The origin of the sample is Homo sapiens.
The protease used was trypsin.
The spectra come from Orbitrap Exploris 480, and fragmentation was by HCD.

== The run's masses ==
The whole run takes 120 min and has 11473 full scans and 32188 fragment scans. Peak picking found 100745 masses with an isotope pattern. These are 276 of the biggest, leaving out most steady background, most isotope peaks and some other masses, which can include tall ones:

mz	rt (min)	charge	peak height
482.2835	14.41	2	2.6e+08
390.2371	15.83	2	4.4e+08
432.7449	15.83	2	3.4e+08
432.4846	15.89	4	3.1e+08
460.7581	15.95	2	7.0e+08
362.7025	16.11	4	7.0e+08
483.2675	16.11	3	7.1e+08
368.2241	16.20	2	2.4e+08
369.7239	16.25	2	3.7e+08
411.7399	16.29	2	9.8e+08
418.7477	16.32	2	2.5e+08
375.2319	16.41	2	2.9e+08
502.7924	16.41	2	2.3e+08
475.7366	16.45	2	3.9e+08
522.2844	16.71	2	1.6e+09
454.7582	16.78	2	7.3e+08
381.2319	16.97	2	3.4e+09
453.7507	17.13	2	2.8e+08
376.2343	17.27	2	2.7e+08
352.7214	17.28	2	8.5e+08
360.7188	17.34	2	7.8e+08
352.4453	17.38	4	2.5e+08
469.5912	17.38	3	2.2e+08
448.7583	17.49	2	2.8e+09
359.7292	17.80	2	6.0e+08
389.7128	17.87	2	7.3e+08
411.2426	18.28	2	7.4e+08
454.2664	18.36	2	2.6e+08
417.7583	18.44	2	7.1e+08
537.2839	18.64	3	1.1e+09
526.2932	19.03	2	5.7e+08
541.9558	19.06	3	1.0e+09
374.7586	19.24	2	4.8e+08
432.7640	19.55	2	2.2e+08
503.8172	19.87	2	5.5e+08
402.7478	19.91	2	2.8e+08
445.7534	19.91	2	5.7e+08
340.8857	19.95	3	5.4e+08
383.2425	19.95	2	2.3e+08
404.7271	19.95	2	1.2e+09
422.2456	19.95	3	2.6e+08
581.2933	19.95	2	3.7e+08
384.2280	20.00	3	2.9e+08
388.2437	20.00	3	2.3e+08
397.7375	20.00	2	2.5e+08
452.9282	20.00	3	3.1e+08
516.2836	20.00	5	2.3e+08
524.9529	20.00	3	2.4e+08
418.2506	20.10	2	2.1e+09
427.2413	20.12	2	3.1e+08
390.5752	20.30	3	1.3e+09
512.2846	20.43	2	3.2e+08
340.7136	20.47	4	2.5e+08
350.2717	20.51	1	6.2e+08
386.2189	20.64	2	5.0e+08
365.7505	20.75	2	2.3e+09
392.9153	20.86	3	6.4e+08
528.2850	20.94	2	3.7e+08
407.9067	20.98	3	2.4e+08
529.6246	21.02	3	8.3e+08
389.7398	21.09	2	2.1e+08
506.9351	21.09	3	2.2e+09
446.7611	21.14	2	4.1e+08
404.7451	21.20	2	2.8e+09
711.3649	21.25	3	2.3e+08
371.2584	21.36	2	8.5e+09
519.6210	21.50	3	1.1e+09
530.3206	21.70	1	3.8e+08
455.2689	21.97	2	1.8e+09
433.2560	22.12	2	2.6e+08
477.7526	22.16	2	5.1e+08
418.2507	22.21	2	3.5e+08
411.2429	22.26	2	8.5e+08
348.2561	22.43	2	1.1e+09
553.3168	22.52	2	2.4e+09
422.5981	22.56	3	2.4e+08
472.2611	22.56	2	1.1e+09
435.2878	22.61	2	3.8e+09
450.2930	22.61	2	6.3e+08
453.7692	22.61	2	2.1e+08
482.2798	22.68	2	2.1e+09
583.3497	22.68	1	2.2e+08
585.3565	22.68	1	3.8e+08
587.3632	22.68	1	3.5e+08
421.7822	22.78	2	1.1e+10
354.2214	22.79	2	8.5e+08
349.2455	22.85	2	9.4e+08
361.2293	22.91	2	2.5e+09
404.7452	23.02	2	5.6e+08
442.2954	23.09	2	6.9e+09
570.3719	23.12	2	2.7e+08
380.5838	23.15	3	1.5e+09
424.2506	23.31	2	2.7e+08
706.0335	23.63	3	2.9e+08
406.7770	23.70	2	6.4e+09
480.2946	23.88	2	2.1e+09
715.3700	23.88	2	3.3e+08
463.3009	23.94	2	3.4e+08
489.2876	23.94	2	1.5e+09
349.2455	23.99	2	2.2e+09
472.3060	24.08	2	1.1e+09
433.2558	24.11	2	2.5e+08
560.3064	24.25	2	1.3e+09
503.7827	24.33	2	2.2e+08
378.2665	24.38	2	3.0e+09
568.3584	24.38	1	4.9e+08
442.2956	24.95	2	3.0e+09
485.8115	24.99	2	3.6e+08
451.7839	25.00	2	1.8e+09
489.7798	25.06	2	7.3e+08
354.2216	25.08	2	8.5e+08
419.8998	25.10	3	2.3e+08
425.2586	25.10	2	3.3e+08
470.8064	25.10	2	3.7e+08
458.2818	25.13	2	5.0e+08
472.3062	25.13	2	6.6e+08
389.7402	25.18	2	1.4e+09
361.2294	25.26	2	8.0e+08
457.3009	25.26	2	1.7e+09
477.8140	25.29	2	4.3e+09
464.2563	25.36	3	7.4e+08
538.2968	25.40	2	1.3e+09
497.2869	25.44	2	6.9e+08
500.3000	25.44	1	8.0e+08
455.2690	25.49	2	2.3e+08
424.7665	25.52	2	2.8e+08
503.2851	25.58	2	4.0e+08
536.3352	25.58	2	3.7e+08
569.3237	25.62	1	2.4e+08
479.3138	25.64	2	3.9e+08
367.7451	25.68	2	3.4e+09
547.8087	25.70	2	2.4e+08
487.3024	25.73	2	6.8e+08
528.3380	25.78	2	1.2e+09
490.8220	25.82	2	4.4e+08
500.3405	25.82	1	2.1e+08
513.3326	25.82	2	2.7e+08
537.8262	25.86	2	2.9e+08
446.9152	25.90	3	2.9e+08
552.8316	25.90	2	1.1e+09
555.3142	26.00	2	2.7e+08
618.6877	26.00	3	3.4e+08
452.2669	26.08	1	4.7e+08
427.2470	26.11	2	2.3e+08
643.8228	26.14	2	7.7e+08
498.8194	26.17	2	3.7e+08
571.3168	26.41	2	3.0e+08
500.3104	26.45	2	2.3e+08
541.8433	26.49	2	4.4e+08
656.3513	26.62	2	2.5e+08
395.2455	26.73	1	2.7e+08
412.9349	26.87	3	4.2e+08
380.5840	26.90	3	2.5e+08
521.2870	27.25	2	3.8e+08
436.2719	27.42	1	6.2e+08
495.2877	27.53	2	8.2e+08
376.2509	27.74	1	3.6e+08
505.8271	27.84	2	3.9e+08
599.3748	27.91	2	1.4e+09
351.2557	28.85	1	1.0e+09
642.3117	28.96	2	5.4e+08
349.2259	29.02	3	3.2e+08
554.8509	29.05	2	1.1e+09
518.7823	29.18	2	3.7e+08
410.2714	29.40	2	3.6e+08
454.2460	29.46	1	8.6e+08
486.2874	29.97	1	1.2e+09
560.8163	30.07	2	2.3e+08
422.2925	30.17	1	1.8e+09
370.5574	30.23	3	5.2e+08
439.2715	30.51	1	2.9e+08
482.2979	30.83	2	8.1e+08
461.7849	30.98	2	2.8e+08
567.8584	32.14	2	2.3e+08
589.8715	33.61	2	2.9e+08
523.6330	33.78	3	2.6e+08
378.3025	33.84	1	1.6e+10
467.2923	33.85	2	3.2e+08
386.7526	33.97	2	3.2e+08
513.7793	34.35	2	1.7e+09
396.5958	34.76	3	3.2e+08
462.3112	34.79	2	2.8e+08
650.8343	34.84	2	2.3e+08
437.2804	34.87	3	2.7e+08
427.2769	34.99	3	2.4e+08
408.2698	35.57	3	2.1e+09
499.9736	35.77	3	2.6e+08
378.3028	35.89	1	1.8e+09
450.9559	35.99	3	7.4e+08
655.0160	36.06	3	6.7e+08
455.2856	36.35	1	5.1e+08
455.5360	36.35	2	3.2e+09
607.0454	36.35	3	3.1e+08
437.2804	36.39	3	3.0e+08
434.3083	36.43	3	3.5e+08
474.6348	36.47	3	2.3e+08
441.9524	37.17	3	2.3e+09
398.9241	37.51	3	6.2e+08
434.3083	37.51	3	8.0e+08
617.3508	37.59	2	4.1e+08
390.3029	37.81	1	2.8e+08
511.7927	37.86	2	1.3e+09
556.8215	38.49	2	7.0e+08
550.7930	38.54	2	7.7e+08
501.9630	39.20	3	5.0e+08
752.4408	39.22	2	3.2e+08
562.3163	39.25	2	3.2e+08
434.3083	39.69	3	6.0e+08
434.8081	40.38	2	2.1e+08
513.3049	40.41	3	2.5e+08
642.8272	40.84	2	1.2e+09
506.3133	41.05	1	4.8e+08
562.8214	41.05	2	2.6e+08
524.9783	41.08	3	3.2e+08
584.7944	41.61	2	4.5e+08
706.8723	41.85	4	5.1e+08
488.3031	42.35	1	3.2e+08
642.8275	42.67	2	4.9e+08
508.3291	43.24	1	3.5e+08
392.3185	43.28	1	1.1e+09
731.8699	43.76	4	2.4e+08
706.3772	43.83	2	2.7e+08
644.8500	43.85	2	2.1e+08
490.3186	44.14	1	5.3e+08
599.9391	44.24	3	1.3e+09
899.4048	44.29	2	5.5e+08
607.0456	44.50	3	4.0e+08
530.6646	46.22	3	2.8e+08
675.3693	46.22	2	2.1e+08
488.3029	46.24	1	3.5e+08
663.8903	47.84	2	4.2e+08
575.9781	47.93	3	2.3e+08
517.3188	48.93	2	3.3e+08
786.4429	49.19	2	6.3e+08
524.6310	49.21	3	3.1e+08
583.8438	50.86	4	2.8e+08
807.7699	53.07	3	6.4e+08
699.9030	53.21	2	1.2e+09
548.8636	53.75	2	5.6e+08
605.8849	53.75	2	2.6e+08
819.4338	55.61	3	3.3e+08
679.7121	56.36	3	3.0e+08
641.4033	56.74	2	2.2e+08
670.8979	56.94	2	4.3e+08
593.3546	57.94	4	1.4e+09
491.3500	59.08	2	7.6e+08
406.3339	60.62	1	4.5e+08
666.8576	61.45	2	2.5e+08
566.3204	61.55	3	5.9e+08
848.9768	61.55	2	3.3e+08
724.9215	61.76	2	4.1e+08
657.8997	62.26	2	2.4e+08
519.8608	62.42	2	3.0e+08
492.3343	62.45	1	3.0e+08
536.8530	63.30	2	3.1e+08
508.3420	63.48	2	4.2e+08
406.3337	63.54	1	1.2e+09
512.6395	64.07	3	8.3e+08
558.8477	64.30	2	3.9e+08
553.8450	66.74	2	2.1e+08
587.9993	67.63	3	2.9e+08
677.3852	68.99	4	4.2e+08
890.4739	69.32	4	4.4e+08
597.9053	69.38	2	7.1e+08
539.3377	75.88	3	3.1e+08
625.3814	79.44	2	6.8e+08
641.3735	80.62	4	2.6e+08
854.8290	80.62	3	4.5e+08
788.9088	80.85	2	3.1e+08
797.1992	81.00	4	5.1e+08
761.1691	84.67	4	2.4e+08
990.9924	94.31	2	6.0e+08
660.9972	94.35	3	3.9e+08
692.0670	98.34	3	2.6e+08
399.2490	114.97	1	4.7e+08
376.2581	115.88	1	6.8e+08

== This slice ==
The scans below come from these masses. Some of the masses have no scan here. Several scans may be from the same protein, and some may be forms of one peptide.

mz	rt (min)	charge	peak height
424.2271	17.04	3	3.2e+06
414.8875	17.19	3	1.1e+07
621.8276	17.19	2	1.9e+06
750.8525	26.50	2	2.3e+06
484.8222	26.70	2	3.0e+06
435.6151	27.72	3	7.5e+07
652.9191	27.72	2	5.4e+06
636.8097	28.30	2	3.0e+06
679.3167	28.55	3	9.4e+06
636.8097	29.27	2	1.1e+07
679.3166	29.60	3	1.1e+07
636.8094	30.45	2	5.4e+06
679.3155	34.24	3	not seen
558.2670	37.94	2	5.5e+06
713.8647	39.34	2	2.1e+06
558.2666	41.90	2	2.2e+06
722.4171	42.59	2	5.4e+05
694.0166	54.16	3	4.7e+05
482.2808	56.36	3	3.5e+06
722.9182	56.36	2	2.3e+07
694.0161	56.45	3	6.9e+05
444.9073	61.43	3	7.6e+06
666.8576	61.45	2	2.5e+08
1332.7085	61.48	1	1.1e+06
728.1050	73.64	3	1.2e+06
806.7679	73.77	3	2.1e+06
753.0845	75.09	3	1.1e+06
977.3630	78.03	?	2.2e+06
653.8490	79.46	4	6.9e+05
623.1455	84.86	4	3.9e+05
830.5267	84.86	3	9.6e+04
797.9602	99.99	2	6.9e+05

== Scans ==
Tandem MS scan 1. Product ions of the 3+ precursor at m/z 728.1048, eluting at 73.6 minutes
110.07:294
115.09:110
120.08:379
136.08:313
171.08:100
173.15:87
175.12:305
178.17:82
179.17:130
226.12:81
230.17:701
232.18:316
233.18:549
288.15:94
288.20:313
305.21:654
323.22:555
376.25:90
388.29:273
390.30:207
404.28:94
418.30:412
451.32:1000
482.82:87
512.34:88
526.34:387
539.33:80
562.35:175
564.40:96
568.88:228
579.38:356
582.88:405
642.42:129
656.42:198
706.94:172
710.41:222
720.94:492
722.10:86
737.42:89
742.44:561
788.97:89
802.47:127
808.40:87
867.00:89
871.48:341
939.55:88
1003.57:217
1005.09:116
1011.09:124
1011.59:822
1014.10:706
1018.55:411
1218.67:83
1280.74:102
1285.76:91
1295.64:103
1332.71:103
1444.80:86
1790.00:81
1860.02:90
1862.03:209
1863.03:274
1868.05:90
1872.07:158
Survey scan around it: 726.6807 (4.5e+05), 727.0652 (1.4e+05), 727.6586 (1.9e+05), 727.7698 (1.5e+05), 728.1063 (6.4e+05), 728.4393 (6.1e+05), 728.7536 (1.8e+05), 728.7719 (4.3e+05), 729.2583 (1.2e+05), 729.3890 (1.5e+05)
What each peak is: y1 +K[TMTpro] (451.32), y2 +Q (579.38), y3 +Y (742.44), y4 +E (871.48), y5 +F (1018.55), y7 +SL (1218.67), y8 +N (1332.71), b1 +[TMTpro]-L (418.30), b3^2+ +K[TMTpro]N (482.82), b4^2+ +S (526.34), b5^2+ +L (582.88), b6^2+ +F (656.42), b7^2+ +E (720.94), b8^2+ +Y (802.47), y2-17 (562.35), a1 (390.30), parent-18^3+ (722.10), imm F (120.08), imm Y (136.08), cleaved tag (305.21)
Rank 1: [TMTpro]-LK[TMTpro]NSLFEYQK[TMTpro] - 99%

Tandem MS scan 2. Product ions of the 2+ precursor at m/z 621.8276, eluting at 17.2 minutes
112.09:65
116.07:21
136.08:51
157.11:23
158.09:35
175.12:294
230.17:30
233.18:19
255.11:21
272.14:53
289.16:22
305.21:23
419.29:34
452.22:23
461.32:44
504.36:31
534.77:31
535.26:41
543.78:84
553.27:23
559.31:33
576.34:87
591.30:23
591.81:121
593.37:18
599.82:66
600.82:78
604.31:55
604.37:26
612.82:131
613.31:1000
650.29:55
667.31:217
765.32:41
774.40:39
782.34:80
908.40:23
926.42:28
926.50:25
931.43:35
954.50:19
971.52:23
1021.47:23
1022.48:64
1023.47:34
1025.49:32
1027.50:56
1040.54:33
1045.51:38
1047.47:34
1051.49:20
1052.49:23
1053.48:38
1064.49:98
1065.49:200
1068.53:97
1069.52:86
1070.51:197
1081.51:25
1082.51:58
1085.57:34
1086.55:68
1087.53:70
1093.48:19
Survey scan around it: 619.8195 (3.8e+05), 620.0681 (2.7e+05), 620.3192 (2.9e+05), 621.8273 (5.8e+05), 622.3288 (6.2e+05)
What each peak is: y1 +R (175.12), y2 +N (289.16), y3 +Y (452.22), y4 +T (553.27), y5 +N (667.31), y6 +D (782.34), b1 +[TMTpro]-R (461.32), b2 +D (576.34), b5 +NTY (954.50), b6 +N (1068.53), b6^2+ (534.77), y1-18 (157.11), y1-17 (158.09), y2-17 (272.14), y4-18 (535.26), y5-17 (650.29), y6-17 (765.32), b2-17 (559.31), b4-17 (774.40), a5 (926.50), a6 (1040.54), parent-18^2+ (612.82), parent-17^2+ (613.31), imm R-17 (112.09), imm Y (136.08), cleaved tag (305.21)
Rank 1: [TMTpro]-RDNTYNR - 99%

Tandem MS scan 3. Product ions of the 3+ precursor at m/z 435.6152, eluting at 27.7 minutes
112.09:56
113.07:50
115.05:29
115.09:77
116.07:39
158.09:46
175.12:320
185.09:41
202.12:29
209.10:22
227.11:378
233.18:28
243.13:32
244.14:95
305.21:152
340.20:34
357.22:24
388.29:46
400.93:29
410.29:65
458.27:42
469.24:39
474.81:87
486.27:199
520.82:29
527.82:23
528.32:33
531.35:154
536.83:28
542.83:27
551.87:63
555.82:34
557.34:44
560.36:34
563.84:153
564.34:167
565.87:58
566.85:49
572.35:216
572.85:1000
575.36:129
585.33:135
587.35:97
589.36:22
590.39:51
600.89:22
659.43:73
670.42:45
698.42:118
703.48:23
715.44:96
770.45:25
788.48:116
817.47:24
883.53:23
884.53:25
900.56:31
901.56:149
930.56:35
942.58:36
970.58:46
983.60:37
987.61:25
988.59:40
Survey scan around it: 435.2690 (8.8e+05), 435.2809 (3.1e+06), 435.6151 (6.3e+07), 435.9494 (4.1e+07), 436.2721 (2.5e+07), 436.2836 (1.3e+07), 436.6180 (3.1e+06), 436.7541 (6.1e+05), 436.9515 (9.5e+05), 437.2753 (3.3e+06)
What each peak is: y1 +R (175.12), y4^2+ +VLK[TMTpro] (410.29), y5^2+ +E (474.81), y6^2+ +I (531.35), b2 +SR (244.14), b3 +I (357.22), b4 +E (486.27), b5 +V (585.33), b6 +L (698.42), b7^2+ +K[TMTpro] (565.87), y1-17 (158.09), y2-17 (590.39), y3-17 (703.48), y7-17^2+ (600.89), b2-17 (227.11), b3-17 (340.20), b4-17 (469.24), a4 (458.27), a5 (557.34), a6 (670.42), imm R-17 (112.09), cleaved tag (305.21)
Rank 1: SRIEVLK[TMTpro]R - 99%

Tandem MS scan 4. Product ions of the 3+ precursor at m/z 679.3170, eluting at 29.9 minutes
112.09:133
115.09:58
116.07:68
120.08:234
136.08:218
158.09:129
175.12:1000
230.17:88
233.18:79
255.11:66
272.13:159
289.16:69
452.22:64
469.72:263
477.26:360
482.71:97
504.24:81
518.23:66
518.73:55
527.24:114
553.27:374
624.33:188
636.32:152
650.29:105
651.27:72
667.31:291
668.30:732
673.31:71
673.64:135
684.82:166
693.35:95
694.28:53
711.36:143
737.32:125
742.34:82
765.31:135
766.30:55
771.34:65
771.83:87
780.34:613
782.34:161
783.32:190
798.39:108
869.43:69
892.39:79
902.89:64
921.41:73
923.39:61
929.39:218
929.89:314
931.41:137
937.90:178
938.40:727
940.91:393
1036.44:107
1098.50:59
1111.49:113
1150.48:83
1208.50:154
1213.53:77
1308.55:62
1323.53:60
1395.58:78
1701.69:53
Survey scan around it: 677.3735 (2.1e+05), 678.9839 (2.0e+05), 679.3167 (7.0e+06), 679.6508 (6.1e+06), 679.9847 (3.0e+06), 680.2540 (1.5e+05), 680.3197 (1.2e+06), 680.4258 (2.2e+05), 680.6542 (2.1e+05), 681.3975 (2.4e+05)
Relative to scan 2, this peptide measures about 793.29 Da heavier. Shared peaks include scan 2's y1, y2, y3 and y4. Shifted by that mass, divided by the ion's charge: that scan's b6^2+ to 931.41 (b14^2+ here).
What each peak is: y1 +R (175.12), y2 +N (289.16), y3 +Y (452.22), y4 +T (553.27), y5 +N[Deamidated] (668.30), y6 +D (783.32), y8^2+ +NR (527.24), y13^2+ (780.34), b2 +[TMTpro]-GD (477.26), b3 +F (624.33), b4 +S (711.36), b5 +S (798.39), b6 +A (869.43), b10^2+ (684.82), b11^2+ +N[Deamidated] (742.34), b14^2+ +TYN (931.41), y1-17 (158.09), y2-17 (272.13), y5-18 (650.29), y5-17 (651.27), y6-18 (765.31), y6-17 (766.30), y7-18 (921.41), y8-17 (1036.44), y8-18^2+ (518.23), y8-17^2+ (518.73), y9-17 (1150.48), y11-17 (1308.55), y12-17 (1395.58), y13-18^2+ (771.34), y13-17^2+ (771.83), b4-18 (693.35), parent-18^3+ (673.31), parent-17^3+ (673.64), imm R-17 (112.09), imm F (120.08), imm Y (136.08)
Rank 1: [TMTpro]-GDFSSANNRDN[Deamidated]TYNR - 60%; or [TMTpro]-GDFSSANN[Deamidated]RDNTYNR - 40%
Positional isomers that this scan does not fully resolve.

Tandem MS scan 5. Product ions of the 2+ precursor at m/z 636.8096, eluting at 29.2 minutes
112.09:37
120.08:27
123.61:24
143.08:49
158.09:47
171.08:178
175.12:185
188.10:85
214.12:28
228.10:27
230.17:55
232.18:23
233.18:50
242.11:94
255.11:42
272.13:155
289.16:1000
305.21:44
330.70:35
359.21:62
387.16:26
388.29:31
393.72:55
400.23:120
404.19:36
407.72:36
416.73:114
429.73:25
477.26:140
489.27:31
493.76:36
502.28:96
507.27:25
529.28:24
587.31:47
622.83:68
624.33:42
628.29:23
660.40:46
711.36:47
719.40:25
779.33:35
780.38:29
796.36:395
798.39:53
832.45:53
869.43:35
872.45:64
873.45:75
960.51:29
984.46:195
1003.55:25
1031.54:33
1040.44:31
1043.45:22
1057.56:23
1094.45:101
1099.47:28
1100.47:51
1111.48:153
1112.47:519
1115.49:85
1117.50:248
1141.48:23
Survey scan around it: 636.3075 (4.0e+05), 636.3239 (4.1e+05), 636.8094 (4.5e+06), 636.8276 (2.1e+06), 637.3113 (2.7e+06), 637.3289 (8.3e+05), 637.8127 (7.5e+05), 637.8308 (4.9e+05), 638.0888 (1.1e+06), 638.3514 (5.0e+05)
What each peak is: y1 +R (175.12), y2 +N (289.16), y3 +N[Deamidated] (404.19), y7 (796.36), b2 +[TMTpro]-GD (477.26), b3 +F (624.33), b4 +S (711.36), b5 +S (798.39), b6 +A (869.43), b7 +N[Deamidated] (984.46), y1-17 (158.09), y2-17 (272.13), y3-17 (387.16), y7-17 (779.33), b5-18 (780.38), parent-17^2+ (628.29), imm R-17 (112.09), imm F (120.08), cleaved tag (305.21)
Rank 1: [TMTpro]-GDFSSAN[Deamidated]NR - 99%

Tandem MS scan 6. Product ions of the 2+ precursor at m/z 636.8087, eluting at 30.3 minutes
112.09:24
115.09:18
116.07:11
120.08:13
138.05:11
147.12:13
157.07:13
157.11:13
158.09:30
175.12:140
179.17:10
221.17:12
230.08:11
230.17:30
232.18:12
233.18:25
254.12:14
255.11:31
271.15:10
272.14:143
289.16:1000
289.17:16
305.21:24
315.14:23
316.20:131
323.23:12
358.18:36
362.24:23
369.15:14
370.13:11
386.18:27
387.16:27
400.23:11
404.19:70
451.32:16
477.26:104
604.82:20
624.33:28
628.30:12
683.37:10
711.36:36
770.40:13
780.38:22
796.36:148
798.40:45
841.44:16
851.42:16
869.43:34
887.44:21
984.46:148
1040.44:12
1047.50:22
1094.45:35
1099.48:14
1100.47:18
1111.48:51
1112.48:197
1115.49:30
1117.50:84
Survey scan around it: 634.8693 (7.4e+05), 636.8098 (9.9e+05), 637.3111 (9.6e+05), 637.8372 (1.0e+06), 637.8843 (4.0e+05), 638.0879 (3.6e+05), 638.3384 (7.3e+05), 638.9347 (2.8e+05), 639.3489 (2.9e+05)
Same precursor as scan 5. Recurring here: that scan's b4, b5, b6, b7, y1, y2, y3 and y7.
What each peak is: y1 +R (175.12), y2 +N (289.16), y3 +N[Deamidated] (404.19), y7 (796.36), b1 +[TMTpro]-G (362.24), b2 +D (477.26), b3 +F (624.33), b4 +S (711.36), b5 +S (798.40), b6 +A (869.43), b7 +N[Deamidated] (984.46), y1-18 (157.11), y1-17 (158.09), y2-18 (271.15), y2-17 (272.14), y3-18 (386.18), y3-17 (387.16), b5-18 (780.38), b6-18 (851.42), a4 (683.37), a5 (770.40), a6 (841.44), parent-17^2+ (628.30), internal-N[Deamidated]N (230.08), imm R-17 (112.09), imm F (120.08), cleaved tag (305.21)
Rank 1: [TMTpro]-GDFSSAN[Deamidated]NR - 99%

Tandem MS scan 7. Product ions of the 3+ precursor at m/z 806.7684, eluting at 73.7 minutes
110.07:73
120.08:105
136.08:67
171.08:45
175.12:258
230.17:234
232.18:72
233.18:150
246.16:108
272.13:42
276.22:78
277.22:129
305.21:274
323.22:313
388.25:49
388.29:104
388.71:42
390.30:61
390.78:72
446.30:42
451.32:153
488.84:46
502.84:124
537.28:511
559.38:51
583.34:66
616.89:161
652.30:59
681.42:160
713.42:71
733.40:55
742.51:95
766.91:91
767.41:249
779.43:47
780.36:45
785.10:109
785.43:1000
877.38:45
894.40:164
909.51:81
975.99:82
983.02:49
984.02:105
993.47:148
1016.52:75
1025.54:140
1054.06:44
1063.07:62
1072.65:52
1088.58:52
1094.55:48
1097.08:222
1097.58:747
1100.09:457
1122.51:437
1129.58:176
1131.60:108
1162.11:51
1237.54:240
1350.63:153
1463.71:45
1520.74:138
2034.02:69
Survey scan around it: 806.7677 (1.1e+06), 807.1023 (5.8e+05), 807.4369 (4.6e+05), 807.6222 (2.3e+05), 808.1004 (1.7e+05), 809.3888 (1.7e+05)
What each peak is: none made
Rank 1: not identified

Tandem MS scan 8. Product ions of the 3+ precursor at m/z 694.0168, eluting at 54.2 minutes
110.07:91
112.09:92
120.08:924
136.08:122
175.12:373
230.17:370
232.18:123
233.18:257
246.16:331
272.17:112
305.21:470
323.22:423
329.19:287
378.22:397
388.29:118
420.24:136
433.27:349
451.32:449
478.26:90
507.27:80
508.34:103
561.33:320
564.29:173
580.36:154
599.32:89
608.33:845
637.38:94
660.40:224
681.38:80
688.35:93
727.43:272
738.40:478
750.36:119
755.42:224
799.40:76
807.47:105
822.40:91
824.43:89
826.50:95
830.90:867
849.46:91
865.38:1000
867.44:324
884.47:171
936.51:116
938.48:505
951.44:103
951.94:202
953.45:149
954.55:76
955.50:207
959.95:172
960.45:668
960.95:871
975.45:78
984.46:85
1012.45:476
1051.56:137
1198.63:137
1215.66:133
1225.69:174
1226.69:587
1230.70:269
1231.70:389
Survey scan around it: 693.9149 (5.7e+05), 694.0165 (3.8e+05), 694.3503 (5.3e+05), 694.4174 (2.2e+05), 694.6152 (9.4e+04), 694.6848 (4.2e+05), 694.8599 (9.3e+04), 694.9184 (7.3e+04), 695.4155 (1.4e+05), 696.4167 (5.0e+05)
What each peak is: y1 +R (175.12), y2 +P (272.17), y3 +G (329.19), y8 (755.42), y8^2+ (378.22), y9 +E (884.47), y10 +A (955.50), y10^2+ (478.26), y12 +FL (1215.66), y12^2+ (608.33), y17^2+ (830.90), b1 +[TMTpro]-D (420.24), b2 +S (507.27), b3 +G (564.29), b5 +EG (750.36), b6 +D (865.38), b7 +F (1012.45), y7-17 (681.38), y8-17 (738.40), y9-17 (867.44), y10-17 (938.48), y11-17 (1051.56), y12-17 (1198.63), y12-18^2+ (599.32), a7 (984.46), imm R-17 (112.09), imm F (120.08), cleaved tag (305.21)
Rank 1: [TMTpro]-DSGEGDFLAEGGGVRGPR - 99%

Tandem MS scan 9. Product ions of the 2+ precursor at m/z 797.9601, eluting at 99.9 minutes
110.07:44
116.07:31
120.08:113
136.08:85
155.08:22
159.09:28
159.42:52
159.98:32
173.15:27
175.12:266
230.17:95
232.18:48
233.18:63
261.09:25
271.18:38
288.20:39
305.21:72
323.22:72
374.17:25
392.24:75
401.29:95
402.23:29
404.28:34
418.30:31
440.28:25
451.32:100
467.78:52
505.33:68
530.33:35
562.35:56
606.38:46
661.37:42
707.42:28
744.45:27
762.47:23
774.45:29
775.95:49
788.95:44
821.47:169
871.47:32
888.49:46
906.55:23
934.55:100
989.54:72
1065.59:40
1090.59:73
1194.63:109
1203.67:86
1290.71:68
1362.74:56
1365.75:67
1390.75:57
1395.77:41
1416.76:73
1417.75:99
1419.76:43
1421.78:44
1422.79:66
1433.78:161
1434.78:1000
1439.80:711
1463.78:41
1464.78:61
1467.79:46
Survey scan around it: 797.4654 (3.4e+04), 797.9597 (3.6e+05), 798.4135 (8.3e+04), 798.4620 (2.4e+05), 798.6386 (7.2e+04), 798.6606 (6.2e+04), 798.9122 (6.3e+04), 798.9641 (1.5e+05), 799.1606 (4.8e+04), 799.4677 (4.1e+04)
What each peak is: y1 +R (175.12), y2 +L (288.20), y3 +I (401.29), y4 +E (530.33), y5 +M (661.37), y6 +I (774.45), y7 +N (888.49), y8 +T (989.54), y9 +T (1090.59), y10 +L (1203.67), b1 +[TMTpro]-S (392.24), b2 +L (505.33), b3 +T (606.38), b4 +T (707.42), b5 +N (821.47), b6 +I (934.55), b7 +M (1065.59), b8 +E (1194.63), y2-17 (271.18), y7-17 (871.47), a6 (906.55), parent-18^2+ (788.95), internal-IME (374.17), cleaved tag (305.21)
Rank 1: [TMTpro]-SLTTNIMEILR - 99%

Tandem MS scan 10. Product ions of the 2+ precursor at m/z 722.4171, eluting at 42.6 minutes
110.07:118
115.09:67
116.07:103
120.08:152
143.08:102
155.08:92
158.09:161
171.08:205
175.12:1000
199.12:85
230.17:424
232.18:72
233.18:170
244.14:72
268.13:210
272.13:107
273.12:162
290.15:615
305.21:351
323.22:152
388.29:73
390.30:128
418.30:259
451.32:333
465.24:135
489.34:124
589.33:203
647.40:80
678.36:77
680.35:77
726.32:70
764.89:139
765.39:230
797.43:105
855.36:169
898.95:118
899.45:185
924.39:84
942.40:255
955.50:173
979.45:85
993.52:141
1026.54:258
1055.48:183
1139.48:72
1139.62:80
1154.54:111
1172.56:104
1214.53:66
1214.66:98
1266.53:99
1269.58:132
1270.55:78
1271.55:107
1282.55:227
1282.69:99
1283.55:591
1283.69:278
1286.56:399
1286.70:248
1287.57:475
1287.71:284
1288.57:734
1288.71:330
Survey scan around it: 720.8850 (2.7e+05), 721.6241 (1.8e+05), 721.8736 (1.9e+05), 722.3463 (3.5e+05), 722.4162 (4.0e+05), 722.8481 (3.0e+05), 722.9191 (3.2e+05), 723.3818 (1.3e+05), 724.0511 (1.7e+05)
What each peak is: y1 +K[TMTpro] (451.32), y5 (797.43), y7 +GT (955.50), y8 +A (1026.54), b1 +[TMTpro]-L (418.30), b2 +A (489.34), b4 +GT (647.40), b8 (993.52), a1 (390.30), cleaved tag (305.21)
Rank 1: [TMTpro]-LAGTSGSDK[TMTpro] - 90%

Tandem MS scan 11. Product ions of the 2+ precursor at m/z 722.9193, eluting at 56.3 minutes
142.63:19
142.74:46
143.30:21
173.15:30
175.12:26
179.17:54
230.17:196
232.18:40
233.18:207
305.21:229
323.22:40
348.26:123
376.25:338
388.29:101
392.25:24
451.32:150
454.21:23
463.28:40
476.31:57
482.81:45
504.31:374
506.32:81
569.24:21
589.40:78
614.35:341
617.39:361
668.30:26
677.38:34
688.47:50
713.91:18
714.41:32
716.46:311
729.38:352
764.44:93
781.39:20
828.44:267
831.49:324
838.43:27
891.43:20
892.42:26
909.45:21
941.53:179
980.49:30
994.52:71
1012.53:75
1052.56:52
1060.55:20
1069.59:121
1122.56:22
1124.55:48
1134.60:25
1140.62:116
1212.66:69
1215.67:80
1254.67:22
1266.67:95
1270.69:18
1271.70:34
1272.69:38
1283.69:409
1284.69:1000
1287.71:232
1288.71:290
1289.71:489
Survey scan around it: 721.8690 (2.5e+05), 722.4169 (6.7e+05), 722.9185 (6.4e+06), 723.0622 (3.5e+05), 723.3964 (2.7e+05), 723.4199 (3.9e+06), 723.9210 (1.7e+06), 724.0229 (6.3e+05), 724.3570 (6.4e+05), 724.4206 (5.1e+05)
What each peak is: y1 +K[TMTpro] (451.32), y2 +M[Dioxidation] (614.35), y3 +D (729.38), y4 +V (828.44), y5 +L (941.53), y6 +Q (1069.59), b1 +[TMTpro]-A (376.25), b2 +Q (504.31), b3 +L (617.39), b4 +V (716.46), b5 +D (831.49), b6 +M[Dioxidation] (994.52), y6-17 (1052.56), a1 (348.26), a2 (476.31), a3 (589.40), a4 (688.47), parent-18^2+ (713.91), parent-17^2+ (714.41), cleaved tag (305.21)
Rank 1: [TMTpro]-AQLVDM[Dioxidation]K[TMTpro] - 90%

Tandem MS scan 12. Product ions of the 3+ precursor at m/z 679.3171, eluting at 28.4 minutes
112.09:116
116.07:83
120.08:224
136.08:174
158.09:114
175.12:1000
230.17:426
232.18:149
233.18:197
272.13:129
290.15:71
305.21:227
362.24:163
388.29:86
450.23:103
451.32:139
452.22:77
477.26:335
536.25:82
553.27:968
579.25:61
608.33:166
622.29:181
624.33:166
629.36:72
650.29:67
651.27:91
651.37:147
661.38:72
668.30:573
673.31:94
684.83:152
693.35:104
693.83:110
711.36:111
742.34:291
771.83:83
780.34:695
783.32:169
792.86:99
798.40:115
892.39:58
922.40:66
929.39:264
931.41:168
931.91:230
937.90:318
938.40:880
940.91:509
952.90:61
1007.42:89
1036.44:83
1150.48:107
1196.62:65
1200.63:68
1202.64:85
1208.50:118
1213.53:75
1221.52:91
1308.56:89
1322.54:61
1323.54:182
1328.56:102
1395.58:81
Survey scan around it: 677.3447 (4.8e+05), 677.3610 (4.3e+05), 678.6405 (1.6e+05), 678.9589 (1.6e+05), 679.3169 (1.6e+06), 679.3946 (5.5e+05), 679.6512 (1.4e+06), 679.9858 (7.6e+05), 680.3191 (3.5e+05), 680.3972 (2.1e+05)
Relative to scan 5, the neutral mass is about 763.32 Da heavier. Shared peaks include that scan's b2, b3, b4, b5 and y1.
What each peak is: y1 +R (175.12), y3 +YN (452.22), y4 +T (553.27), y5 +N[Deamidated] (668.30), y6 +D (783.32), y13^2+ (780.34), b1 +[TMTpro]-G (362.24), b2 +D (477.26), b3 +F (624.33), b4 +S (711.36), b5 +S (798.40), b10^2+ (684.83), b11^2+ +N[Deamidated] (742.34), b12^2+ +T (792.86), b14^2+ +YN (931.41), y1-17 (158.09), y2-17 (272.13), y4-17 (536.25), y5-18 (650.29), y5-17 (651.27), y7-17 (922.40), y8-17 (1036.44), y9-17 (1150.48), y10-17 (1221.52), y11-17 (1308.56), y12-17 (1395.58), y13-17^2+ (771.83), b4-18 (693.35), parent-18^3+ (673.31), imm R-17 (112.09), imm F (120.08), imm Y (136.08), cleaved tag (305.21), b14^2+ 13C (931.91)
Rank 1: [TMTpro]-GDFSSANNRDN[Deamidated]TYNR - 99%

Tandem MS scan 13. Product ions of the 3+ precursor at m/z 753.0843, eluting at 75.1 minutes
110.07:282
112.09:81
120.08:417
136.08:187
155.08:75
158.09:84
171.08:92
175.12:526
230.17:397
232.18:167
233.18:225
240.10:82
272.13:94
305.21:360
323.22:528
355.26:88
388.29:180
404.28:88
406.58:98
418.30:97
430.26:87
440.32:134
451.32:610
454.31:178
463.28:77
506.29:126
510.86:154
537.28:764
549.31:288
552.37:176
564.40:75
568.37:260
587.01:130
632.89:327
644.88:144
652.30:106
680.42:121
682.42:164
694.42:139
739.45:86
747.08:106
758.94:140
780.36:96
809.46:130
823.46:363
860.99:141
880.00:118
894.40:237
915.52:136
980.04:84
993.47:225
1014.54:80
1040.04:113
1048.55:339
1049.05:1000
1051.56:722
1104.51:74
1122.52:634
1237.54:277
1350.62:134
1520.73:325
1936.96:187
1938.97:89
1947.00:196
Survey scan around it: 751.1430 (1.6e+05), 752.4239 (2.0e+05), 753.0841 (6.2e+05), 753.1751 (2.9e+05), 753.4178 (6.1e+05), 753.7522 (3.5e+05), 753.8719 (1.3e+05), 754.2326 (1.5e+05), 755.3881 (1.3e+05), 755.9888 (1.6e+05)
What each peak is: y1 +R (175.12), y4 +FTN (537.28), y5 +D (652.30), y6 +Q (780.36), y7 +N (894.40), y8 +V (993.47), y9 +E (1122.52), y10 +D (1237.54), y11 +I (1350.62), y13 +GL (1520.73), b3^2+ +[TMTpro]-K[TMTpro]GL (454.31), b4^2+ +I (510.86), b5^2+ +D (568.37), b6^2+ +E (632.89), b7^2+ +V (682.42), b8^2+ +N (739.45), b10^2+ +QD (860.99), y1-17 (158.09), y2-17 (272.13), y9-18 (1104.51), parent-18^3+ (747.08), imm R-17 (112.09), imm F (120.08), cleaved tag (305.21)
Rank 1: [TMTpro]-K[TMTpro]GLIDEVNQDFTNR - 99%

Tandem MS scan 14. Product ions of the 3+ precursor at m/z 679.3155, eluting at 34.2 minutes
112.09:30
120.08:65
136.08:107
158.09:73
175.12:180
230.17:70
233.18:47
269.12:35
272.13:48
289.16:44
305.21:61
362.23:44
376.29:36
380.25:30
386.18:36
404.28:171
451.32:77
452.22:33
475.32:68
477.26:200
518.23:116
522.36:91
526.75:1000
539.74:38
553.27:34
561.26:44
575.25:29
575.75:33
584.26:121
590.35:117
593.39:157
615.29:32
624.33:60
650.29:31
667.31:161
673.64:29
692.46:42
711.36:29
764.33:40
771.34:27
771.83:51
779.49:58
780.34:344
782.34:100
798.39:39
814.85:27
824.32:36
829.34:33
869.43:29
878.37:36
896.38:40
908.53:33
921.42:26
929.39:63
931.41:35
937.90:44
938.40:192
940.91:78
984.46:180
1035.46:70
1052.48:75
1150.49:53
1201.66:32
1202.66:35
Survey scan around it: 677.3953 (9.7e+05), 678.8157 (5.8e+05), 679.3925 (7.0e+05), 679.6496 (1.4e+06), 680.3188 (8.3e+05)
Same precursor as scan 12, but 6 min later. A modification may sit on another residue here, which would move the fragments between the two sites. Shared peaks include scan 12's b3, b4, b5, b14^2+, y1, y3, y4 and y13^2+.
What each peak is: y1 +R (175.12), y2 +N (289.16), y3 +Y (452.22), y4 +T (553.27), y5 +N (667.31), y6 +D (782.34), y8 +NR (1052.48), y8^2+ (526.75), y9^2+ +N[Deamidated] (584.26), y13^2+ (780.34), b1 +[TMTpro]-G (362.23), b2 +D (477.26), b3 +F (624.33), b4 +S (711.36), b5 +S (798.39), b6 +A (869.43), b7 +N[Deamidated] (984.46), b14^2+ (931.41), y1-17 (158.09), y2-17 (272.13), y5-17 (650.29), y6-18 (764.33), y7-17 (921.42), y8-17 (1035.46), y8-17^2+ (518.23), y9-17 (1150.49), y9-18^2+ (575.25), y9-17^2+ (575.75), y13-18^2+ (771.34), y13-17^2+ (771.83), y14-17^2+ (829.34), parent-17^3+ (673.64), internal-N[Deamidated]NR (386.18), imm R-17 (112.09), imm F (120.08), imm Y (136.08), cleaved tag (305.21)
Rank 1: [TMTpro]-GDFSSAN[Deamidated]NRDNTYNR - 99%

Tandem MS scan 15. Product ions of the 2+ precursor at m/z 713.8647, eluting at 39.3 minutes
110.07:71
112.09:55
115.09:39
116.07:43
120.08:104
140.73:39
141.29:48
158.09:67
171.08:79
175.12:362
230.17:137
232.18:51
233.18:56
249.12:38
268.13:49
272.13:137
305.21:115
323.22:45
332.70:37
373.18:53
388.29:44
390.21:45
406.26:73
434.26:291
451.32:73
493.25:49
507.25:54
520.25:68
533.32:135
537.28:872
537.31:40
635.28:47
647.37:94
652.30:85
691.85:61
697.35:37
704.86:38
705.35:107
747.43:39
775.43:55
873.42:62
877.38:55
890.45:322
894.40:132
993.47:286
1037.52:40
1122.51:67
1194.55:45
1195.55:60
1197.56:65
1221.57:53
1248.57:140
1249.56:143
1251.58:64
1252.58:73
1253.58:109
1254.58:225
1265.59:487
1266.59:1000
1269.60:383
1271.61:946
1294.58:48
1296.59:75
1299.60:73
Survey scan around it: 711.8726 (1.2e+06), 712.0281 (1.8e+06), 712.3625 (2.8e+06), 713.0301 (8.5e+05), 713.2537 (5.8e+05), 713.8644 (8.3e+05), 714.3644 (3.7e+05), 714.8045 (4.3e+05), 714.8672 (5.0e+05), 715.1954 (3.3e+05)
Compared with scan 13, the neutral mass is about 830.52 Da lighter. Shared peaks include that scan's y1, y4, y5, y7 and y8.
What each peak is: y1 +R (175.12), y3 +TN (390.21), y4 +F (537.28), y5 +D (652.30), y7 +NQ (894.40), y8 +V (993.47), b1 +[TMTpro]-E (434.26), b2 +V (533.32), b3 +N (647.37), b4 +Q (775.43), b5 +D (890.45), b6 +F (1037.52), y1-17 (158.09), y2-17 (272.13), y3-17 (373.18), y4-17 (520.25), y5-17 (635.28), y7-17 (877.38), b5-17 (873.42), a1 (406.26), a4 (747.43), parent-18^2+ (704.86), parent-17^2+ (705.35), imm R-17 (112.09), imm F (120.08), cleaved tag (305.21)
Rank 1: [TMTpro]-EVNQDFTNR - 99%

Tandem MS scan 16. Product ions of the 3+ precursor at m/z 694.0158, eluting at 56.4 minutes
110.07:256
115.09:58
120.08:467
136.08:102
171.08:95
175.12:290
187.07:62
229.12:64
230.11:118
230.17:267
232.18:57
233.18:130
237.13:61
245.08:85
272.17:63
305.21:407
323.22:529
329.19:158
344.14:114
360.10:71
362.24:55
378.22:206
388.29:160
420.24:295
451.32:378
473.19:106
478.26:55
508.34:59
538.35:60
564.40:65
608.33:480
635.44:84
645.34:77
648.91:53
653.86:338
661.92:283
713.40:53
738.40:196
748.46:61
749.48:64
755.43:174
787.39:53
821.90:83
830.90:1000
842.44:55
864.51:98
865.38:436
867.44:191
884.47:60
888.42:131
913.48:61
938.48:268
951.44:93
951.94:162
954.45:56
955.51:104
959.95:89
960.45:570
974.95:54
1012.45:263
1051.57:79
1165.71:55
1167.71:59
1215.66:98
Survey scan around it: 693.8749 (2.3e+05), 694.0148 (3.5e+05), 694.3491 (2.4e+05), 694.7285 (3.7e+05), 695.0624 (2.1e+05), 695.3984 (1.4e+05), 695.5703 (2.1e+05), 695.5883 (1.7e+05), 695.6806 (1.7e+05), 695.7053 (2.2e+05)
The same precursor as scan 8, but 2 min later. The peaks in common include that scan's y8, y8^2+, y9, y10, y10^2+, y12, y12^2+ and y17^2+.
What each peak is: y1 +R (175.12), y2 +P (272.17), y3 +G (329.19), y8 (755.43), y8^2+ (378.22), y9 +E (884.47), y10 +A (955.51), y10^2+ (478.26), y12 +FL (1215.66), y12^2+ (608.33), y16^2+ (787.39), y17^2+ +S (830.90), b1 +[TMTpro]-D (420.24), b6 (865.38), b7 +F (1012.45), y8-17 (738.40), y9-17 (867.44), y10-17 (938.48), y11-17 (1051.57), y17-18^2+ (821.90), internal-GE (187.07), imm F (120.08), cleaved tag (305.21)
Rank 1: [TMTpro]-DSGEGDFLAEGGGVRGPR - 99%

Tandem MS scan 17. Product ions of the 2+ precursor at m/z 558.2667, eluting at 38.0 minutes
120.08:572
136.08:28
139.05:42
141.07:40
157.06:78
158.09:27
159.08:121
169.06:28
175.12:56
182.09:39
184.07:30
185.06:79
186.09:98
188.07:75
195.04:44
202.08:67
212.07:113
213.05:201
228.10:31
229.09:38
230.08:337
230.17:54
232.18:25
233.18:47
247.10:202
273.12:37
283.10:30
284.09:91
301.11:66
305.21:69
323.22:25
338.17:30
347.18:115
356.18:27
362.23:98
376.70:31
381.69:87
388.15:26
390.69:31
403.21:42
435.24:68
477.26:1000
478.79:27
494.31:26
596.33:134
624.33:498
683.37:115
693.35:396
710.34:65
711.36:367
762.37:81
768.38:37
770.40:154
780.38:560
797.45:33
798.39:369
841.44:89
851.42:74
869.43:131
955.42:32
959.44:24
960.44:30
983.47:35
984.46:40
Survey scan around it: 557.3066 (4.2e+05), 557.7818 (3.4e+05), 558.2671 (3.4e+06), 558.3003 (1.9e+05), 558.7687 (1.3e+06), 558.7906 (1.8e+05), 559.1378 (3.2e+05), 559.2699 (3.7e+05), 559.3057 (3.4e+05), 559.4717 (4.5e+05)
Against scan 6, the neutral mass is about 157.08 Da lighter. Recurring here: that scan's b1, b2, b3, b4, b5 and b6. Moved by the same mass: that scan's y3 to 247.10 (y2 here).
What each peak is: y2 +NN (247.10), b1 +[TMTpro]-G (362.23), b2 +D (477.26), b3 +F (624.33), b4 +S (711.36), b5 +S (798.39), b6 +A (869.43), b7 +N (983.47), y2-18 (229.09), y2-17 (230.08), y3-17 (301.11), y4-17 (388.15), b4-18 (693.35), b5-18 (780.38), b6-18 (851.42), a3 (596.33), a4 (683.37), a5 (770.40), a6 (841.44), internal-SA-18 (141.07), internal-AN-28 (158.09), internal-SA (159.08), internal-AN (186.09), internal-SAN (273.12), imm F (120.08), cleaved tag (305.21)
Rank 1: [TMTpro]-GDFSSANN - 99%

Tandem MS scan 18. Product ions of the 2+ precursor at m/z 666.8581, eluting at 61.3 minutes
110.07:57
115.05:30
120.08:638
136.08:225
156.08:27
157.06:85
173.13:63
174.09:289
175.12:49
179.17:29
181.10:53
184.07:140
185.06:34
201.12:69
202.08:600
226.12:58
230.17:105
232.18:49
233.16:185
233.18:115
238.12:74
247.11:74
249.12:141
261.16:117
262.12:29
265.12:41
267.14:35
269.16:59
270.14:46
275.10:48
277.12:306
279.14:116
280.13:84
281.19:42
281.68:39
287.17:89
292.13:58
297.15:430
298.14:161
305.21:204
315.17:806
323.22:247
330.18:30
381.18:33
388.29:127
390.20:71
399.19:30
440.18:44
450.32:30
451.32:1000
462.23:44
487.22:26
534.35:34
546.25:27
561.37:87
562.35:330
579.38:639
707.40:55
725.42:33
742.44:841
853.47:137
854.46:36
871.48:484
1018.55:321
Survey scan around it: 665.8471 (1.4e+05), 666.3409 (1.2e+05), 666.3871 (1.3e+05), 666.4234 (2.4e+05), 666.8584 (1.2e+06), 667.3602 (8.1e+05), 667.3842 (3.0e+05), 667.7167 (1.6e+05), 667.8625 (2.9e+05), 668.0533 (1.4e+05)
Relative to scan 1, this peptide measures about 849.59 Da lighter. Recurring here: that scan's y1, y2, y3, y4 and y5.
What each peak is: y1 +K[TMTpro] (451.32), y2 +Q (579.38), y3 +Y (742.44), y4 +E (871.48), y5 +F (1018.55), b2 +NS (202.08), b3 +L (315.17), b4 +F (462.23), y2-18 (561.37), y2-17 (562.35), y3-17 (725.42), y4-18 (853.47), y4-17 (854.46), b2-18 (184.07), b2-17 (185.06), b3-18 (297.15), b3-17 (298.14), a2 (174.09), a3 (287.17), internal-SL-28 (173.13), internal-SL (201.12), internal-LF-28 (233.16), internal-FE-28 (249.12), internal-LF (261.16), internal-FE (277.12), internal-YQ (292.13), internal-LFE (390.20), internal-FEY (440.18), imm F (120.08), imm Y (136.08), cleaved tag (305.21)
Rank 1: NSLFEYQK[TMTpro] - 99%

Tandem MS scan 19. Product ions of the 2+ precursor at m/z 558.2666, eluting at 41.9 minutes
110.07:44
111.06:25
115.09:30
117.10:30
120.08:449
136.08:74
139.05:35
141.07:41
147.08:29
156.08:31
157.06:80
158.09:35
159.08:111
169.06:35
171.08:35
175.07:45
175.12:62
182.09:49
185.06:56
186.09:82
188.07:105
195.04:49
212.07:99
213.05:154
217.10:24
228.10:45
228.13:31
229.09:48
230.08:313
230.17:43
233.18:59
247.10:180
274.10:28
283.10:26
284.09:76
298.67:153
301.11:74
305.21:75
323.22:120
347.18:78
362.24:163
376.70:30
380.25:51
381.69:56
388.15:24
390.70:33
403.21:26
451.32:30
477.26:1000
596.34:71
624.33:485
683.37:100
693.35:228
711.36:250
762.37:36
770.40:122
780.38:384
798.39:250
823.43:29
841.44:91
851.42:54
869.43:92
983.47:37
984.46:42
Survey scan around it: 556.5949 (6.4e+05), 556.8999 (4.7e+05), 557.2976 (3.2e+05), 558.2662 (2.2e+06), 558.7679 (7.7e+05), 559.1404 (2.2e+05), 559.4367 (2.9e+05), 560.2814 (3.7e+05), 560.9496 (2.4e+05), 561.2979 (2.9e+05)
Same precursor as scan 17, but 4 min later. Recurring here: scan 17's b1, b2, b3, b4, b5, b6, b7 and y2.
What each peak is: y2 +NN (247.10), b1 +[TMTpro]-G (362.24), b2 +D (477.26), b3 +F (624.33), b4 +S (711.36), b5 +S (798.39), b6 +A (869.43), b7 +N (983.47), y2-18 (229.09), y2-17 (230.08), y3-17 (301.11), y4-17 (388.15), b4-18 (693.35), b5-18 (780.38), b6-18 (851.42), a3 (596.34), a4 (683.37), a5 (770.40), a6 (841.44), internal-SA-18 (141.07), internal-SS-28 (147.08), internal-SS-18 (157.06), internal-AN-28 (158.09), internal-SA (159.08), internal-SS (175.07), internal-AN (186.09), imm F (120.08), cleaved tag (305.21)
Rank 1: [TMTpro]-GDFSSANN - 99%

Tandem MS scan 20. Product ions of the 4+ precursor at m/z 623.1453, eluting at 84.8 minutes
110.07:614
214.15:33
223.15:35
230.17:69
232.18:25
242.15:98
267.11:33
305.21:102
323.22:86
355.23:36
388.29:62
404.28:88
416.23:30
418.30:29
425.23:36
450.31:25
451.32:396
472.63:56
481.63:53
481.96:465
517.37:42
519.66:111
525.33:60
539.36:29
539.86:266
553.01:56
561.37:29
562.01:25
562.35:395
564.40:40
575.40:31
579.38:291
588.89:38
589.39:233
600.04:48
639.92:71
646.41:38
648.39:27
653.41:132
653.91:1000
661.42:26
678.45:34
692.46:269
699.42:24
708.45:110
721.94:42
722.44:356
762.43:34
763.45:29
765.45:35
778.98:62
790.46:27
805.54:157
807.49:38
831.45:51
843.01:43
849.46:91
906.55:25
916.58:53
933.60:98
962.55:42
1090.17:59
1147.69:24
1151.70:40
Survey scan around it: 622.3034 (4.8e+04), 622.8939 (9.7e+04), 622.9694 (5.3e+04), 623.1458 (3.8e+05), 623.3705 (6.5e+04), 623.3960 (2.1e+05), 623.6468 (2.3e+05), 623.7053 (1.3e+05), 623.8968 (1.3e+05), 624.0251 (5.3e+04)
What each peak is: y1 +K[TMTpro] (451.32), y2 +Q (579.38), y3 +L (692.46), y4 +L (805.54), y5 +Q (933.60), b1 +[TMTpro]-V (404.28), b2 +I (517.37), b3 +E (646.41), b4^2+ +K[TMTpro] (539.86), b5^2+ +V (589.39), b6^2+ +Q[Deamidated] (653.91), b7^2+ +H (722.44), b7^3+ (481.96), b8^2+ +I (778.98), b8^3+ (519.66), b9^2+ +Q (843.01), b9^3+ (562.35), b10^3+ +L (600.04), y2-18 (561.37), y5-17 (916.58), y8-17^2+ (648.39), internal-IQ-28 (214.15), internal-IQ (242.15), internal-Q[Deamidated]H (267.11), internal-IQL (355.23), internal-EK[TMTpro]V (661.42), internal-EK[TMTpro]VQ[Deamidated] (790.46), imm H (110.07), cleaved tag (305.21)
Rank 1: [TMTpro]-VIEK[TMTpro]VQ[Deamidated]HIQLLQK[TMTpro] - 98%

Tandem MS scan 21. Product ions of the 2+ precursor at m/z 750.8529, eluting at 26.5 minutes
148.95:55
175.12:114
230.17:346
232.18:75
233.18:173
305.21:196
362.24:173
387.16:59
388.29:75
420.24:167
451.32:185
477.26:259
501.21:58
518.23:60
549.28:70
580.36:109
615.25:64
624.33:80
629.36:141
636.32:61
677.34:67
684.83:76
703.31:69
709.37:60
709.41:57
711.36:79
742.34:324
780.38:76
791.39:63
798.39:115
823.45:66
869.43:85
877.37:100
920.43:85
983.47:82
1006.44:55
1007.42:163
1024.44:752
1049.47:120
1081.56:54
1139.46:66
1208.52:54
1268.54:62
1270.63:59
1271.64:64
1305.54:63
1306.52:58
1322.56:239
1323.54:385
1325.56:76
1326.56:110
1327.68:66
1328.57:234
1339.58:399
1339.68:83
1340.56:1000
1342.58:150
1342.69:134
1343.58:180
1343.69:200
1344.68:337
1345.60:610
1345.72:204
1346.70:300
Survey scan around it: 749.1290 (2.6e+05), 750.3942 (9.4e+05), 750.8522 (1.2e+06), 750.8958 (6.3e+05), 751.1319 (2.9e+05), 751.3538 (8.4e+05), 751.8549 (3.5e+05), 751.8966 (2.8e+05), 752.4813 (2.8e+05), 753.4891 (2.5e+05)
Relative to scan 17, this peptide measures about 385.17 Da heavier. Shared peaks include scan 17's b1, b2, b3, b4, b5, b6 and b7.
What each peak is: y4 (518.23), y6 +AN (703.31), y8 +SS (877.37), y9 +F (1024.44), y10 +D (1139.46), b1 +[TMTpro]-G (362.24), b2 +D (477.26), b3 +F (624.33), b4 +S (711.36), b5 +S (798.39), b6 +A (869.43), b7 +N (983.47), b10^2+ +NRD (684.83), y3-17 (387.16), y4-17 (501.21), y5-17 (615.25), y9-17 (1007.42), b5-18 (780.38), parent-17^2+ (742.34), cleaved tag (305.21)
Rank 1: [TMTpro]-GDFSSANNRDN - 99%

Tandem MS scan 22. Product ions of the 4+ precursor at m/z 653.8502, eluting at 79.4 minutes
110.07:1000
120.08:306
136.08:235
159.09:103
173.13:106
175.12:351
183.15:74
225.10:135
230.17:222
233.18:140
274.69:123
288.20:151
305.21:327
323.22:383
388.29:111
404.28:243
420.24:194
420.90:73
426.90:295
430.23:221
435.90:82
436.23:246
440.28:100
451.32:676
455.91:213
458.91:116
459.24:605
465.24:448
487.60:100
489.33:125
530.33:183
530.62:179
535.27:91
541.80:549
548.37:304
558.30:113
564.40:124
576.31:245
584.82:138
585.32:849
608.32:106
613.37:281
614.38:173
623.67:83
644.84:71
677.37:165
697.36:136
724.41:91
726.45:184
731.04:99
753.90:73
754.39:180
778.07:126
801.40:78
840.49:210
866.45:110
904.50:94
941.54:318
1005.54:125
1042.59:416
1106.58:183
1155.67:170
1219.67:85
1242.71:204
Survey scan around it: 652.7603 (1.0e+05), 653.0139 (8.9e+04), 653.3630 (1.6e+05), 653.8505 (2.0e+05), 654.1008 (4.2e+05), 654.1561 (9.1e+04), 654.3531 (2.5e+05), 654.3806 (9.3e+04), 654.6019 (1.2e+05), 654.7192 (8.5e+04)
Against scan 9, the neutral mass is about 1017.47 Da heavier. The peaks in common include that scan's y1, y2 and y4.
What each peak is: y1 +R (175.12), y2 +L (288.20), y4 +EI (530.33), y5 +M[Oxidation] (677.37), y7 +NI (904.50), y8 +T (1005.54), y9 +T (1106.58), y10 +L (1219.67), b1 +[TMTpro]-N[Deamidated] (420.24), b2 +N[Deamidated] (535.27), b4^2+ +K[TMTpro]D (541.80), b5^2+ +S (585.32), b6^3+ +H (436.23), b7^2+ +S (697.36), b7^3+ (465.24), b8^2+ +L (753.90), b11^3+ +TTN (608.32), y5-64 (613.37), y6-64 (726.45), y7-64 (840.49), y8-64 (941.54), y9-64 (1042.59), y10-64 (1155.67), y11-64 (1242.71), b5-18^2+ (576.31), b6-18^2+ (644.84), internal-LTTN (430.23), imm H (110.07), cleaved tag (305.21)
Rank 1: [TMTpro]-N[Deamidated]N[Deamidated]K[TMTpro]DSHSLTTNIM[Oxidation]EILR - 99%

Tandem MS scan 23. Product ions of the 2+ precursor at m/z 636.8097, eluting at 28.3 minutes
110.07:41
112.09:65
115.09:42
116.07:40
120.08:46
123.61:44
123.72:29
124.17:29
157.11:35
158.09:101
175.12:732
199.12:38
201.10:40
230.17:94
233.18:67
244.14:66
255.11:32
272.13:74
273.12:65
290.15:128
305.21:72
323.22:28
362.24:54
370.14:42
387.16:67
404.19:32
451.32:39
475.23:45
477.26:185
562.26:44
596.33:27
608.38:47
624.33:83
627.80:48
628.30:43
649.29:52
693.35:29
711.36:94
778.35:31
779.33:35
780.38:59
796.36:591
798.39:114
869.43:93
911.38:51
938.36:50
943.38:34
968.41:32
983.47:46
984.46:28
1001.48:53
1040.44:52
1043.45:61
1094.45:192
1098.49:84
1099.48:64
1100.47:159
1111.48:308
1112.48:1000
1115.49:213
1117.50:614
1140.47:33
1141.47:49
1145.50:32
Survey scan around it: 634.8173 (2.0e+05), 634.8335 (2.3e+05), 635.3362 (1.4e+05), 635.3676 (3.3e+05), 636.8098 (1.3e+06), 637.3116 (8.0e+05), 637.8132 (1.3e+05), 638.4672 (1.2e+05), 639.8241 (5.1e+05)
The same precursor as scan 5. A modification may sit on another residue here, which would move the fragments between the two sites. Recurring here: scan 5's b2, b3, b4, b5, b6, y1, y3 and y7.
What each peak is: y1 +R (175.12), y2 +N[Deamidated] (290.15), y3 +N (404.19), y4 +A (475.23), y5 +S (562.26), y6 +S (649.29), y7 +F (796.36), y8 +D (911.38), b1 +[TMTpro]-G (362.24), b2 +D (477.26), b3 +F (624.33), b4 +S (711.36), b5 +S (798.39), b6 +A (869.43), b7 +N (983.47), b8 +N[Deamidated] (1098.49), y1-18 (157.11), y1-17 (158.09), y2-18 (272.13), y2-17 (273.12), y3-17 (387.16), y7-18 (778.35), y7-17 (779.33), b4-18 (693.35), b5-18 (780.38), a3 (596.33), parent-18^2+ (627.80), parent-17^2+ (628.30), imm R-17 (112.09), imm F (120.08), cleaved tag (305.21)
Rank 1: [TMTpro]-GDFSSANN[Deamidated]R - 99%

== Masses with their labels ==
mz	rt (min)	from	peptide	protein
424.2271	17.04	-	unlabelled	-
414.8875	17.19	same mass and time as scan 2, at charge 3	[TMTpro]-RDNTYNR	FGA
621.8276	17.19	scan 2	[TMTpro]-RDNTYNR	FGA
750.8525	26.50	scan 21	[TMTpro]-GDFSSANNRDN	FGA
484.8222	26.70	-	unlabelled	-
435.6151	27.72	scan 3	SRIEVLK[TMTpro]R	FGA
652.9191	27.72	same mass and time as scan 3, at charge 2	SRIEVLK[TMTpro]R	FGA
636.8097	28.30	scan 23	[TMTpro]-GDFSSANN[Deamidated]R	FGA
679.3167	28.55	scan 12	[TMTpro]-GDFSSANNRDN[Deamidated]TYNR	FGA
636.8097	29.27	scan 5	[TMTpro]-GDFSSAN[Deamidated]NR	FGA
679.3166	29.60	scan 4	[TMTpro]-GDFSSANNRDN[Deamidated]TYNR (site uncertain)	FGA
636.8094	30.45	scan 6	[TMTpro]-GDFSSAN[Deamidated]NR	FGA
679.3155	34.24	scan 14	[TMTpro]-GDFSSAN[Deamidated]NRDNTYNR	FGA
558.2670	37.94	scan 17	[TMTpro]-GDFSSANN	FGA
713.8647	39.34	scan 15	[TMTpro]-EVNQDFTNR	FGA
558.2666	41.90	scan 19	[TMTpro]-GDFSSANN	FGA
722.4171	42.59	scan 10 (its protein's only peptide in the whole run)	[TMTpro]-LAGTSGSDK[TMTpro]	THYN1 (rests on one peptide)
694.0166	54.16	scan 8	[TMTpro]-DSGEGDFLAEGGGVRGPR	FGA
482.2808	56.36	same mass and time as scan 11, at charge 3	[TMTpro]-AQLVDM[Dioxidation]K[TMTpro]	FGA
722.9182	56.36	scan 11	[TMTpro]-AQLVDM[Dioxidation]K[TMTpro]	FGA
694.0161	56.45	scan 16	[TMTpro]-DSGEGDFLAEGGGVRGPR	FGA
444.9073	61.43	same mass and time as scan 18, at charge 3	NSLFEYQK[TMTpro]	FGA
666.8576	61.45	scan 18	NSLFEYQK[TMTpro]	FGA
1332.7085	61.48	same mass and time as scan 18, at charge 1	NSLFEYQK[TMTpro]	FGA
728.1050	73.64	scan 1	[TMTpro]-LK[TMTpro]NSLFEYQK[TMTpro]	FGA
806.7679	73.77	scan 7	unlabelled	-
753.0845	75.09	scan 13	[TMTpro]-K[TMTpro]GLIDEVNQDFTNR	FGA
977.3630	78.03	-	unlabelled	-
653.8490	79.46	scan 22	[TMTpro]-N[Deamidated]N[Deamidated]K[TMTpro]DSHSLTTNIM[Oxidation]EILR	FGA
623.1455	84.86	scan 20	[TMTpro]-VIEK[TMTpro]VQ[Deamidated]HIQLLQK[TMTpro]	FGA
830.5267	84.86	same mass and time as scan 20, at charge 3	[TMTpro]-VIEK[TMTpro]VQ[Deamidated]HIQLLQK[TMTpro]	FGA
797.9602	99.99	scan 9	[TMTpro]-SLTTNIMEILR	FGA

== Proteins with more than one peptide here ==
- Scans 1, 2, 3, 4, 5, 6, 8, 9, 11, 12, 13, 14, 15, 16, 17, 18, 19, 20, 21, 22 and 23: 15 peptides of Fibrinogen alpha chain (FGA, P02671). These scans cover residues 21-38, 71-84, 88-129, 136-143, 145-157 and 161-167 of its 866 residues.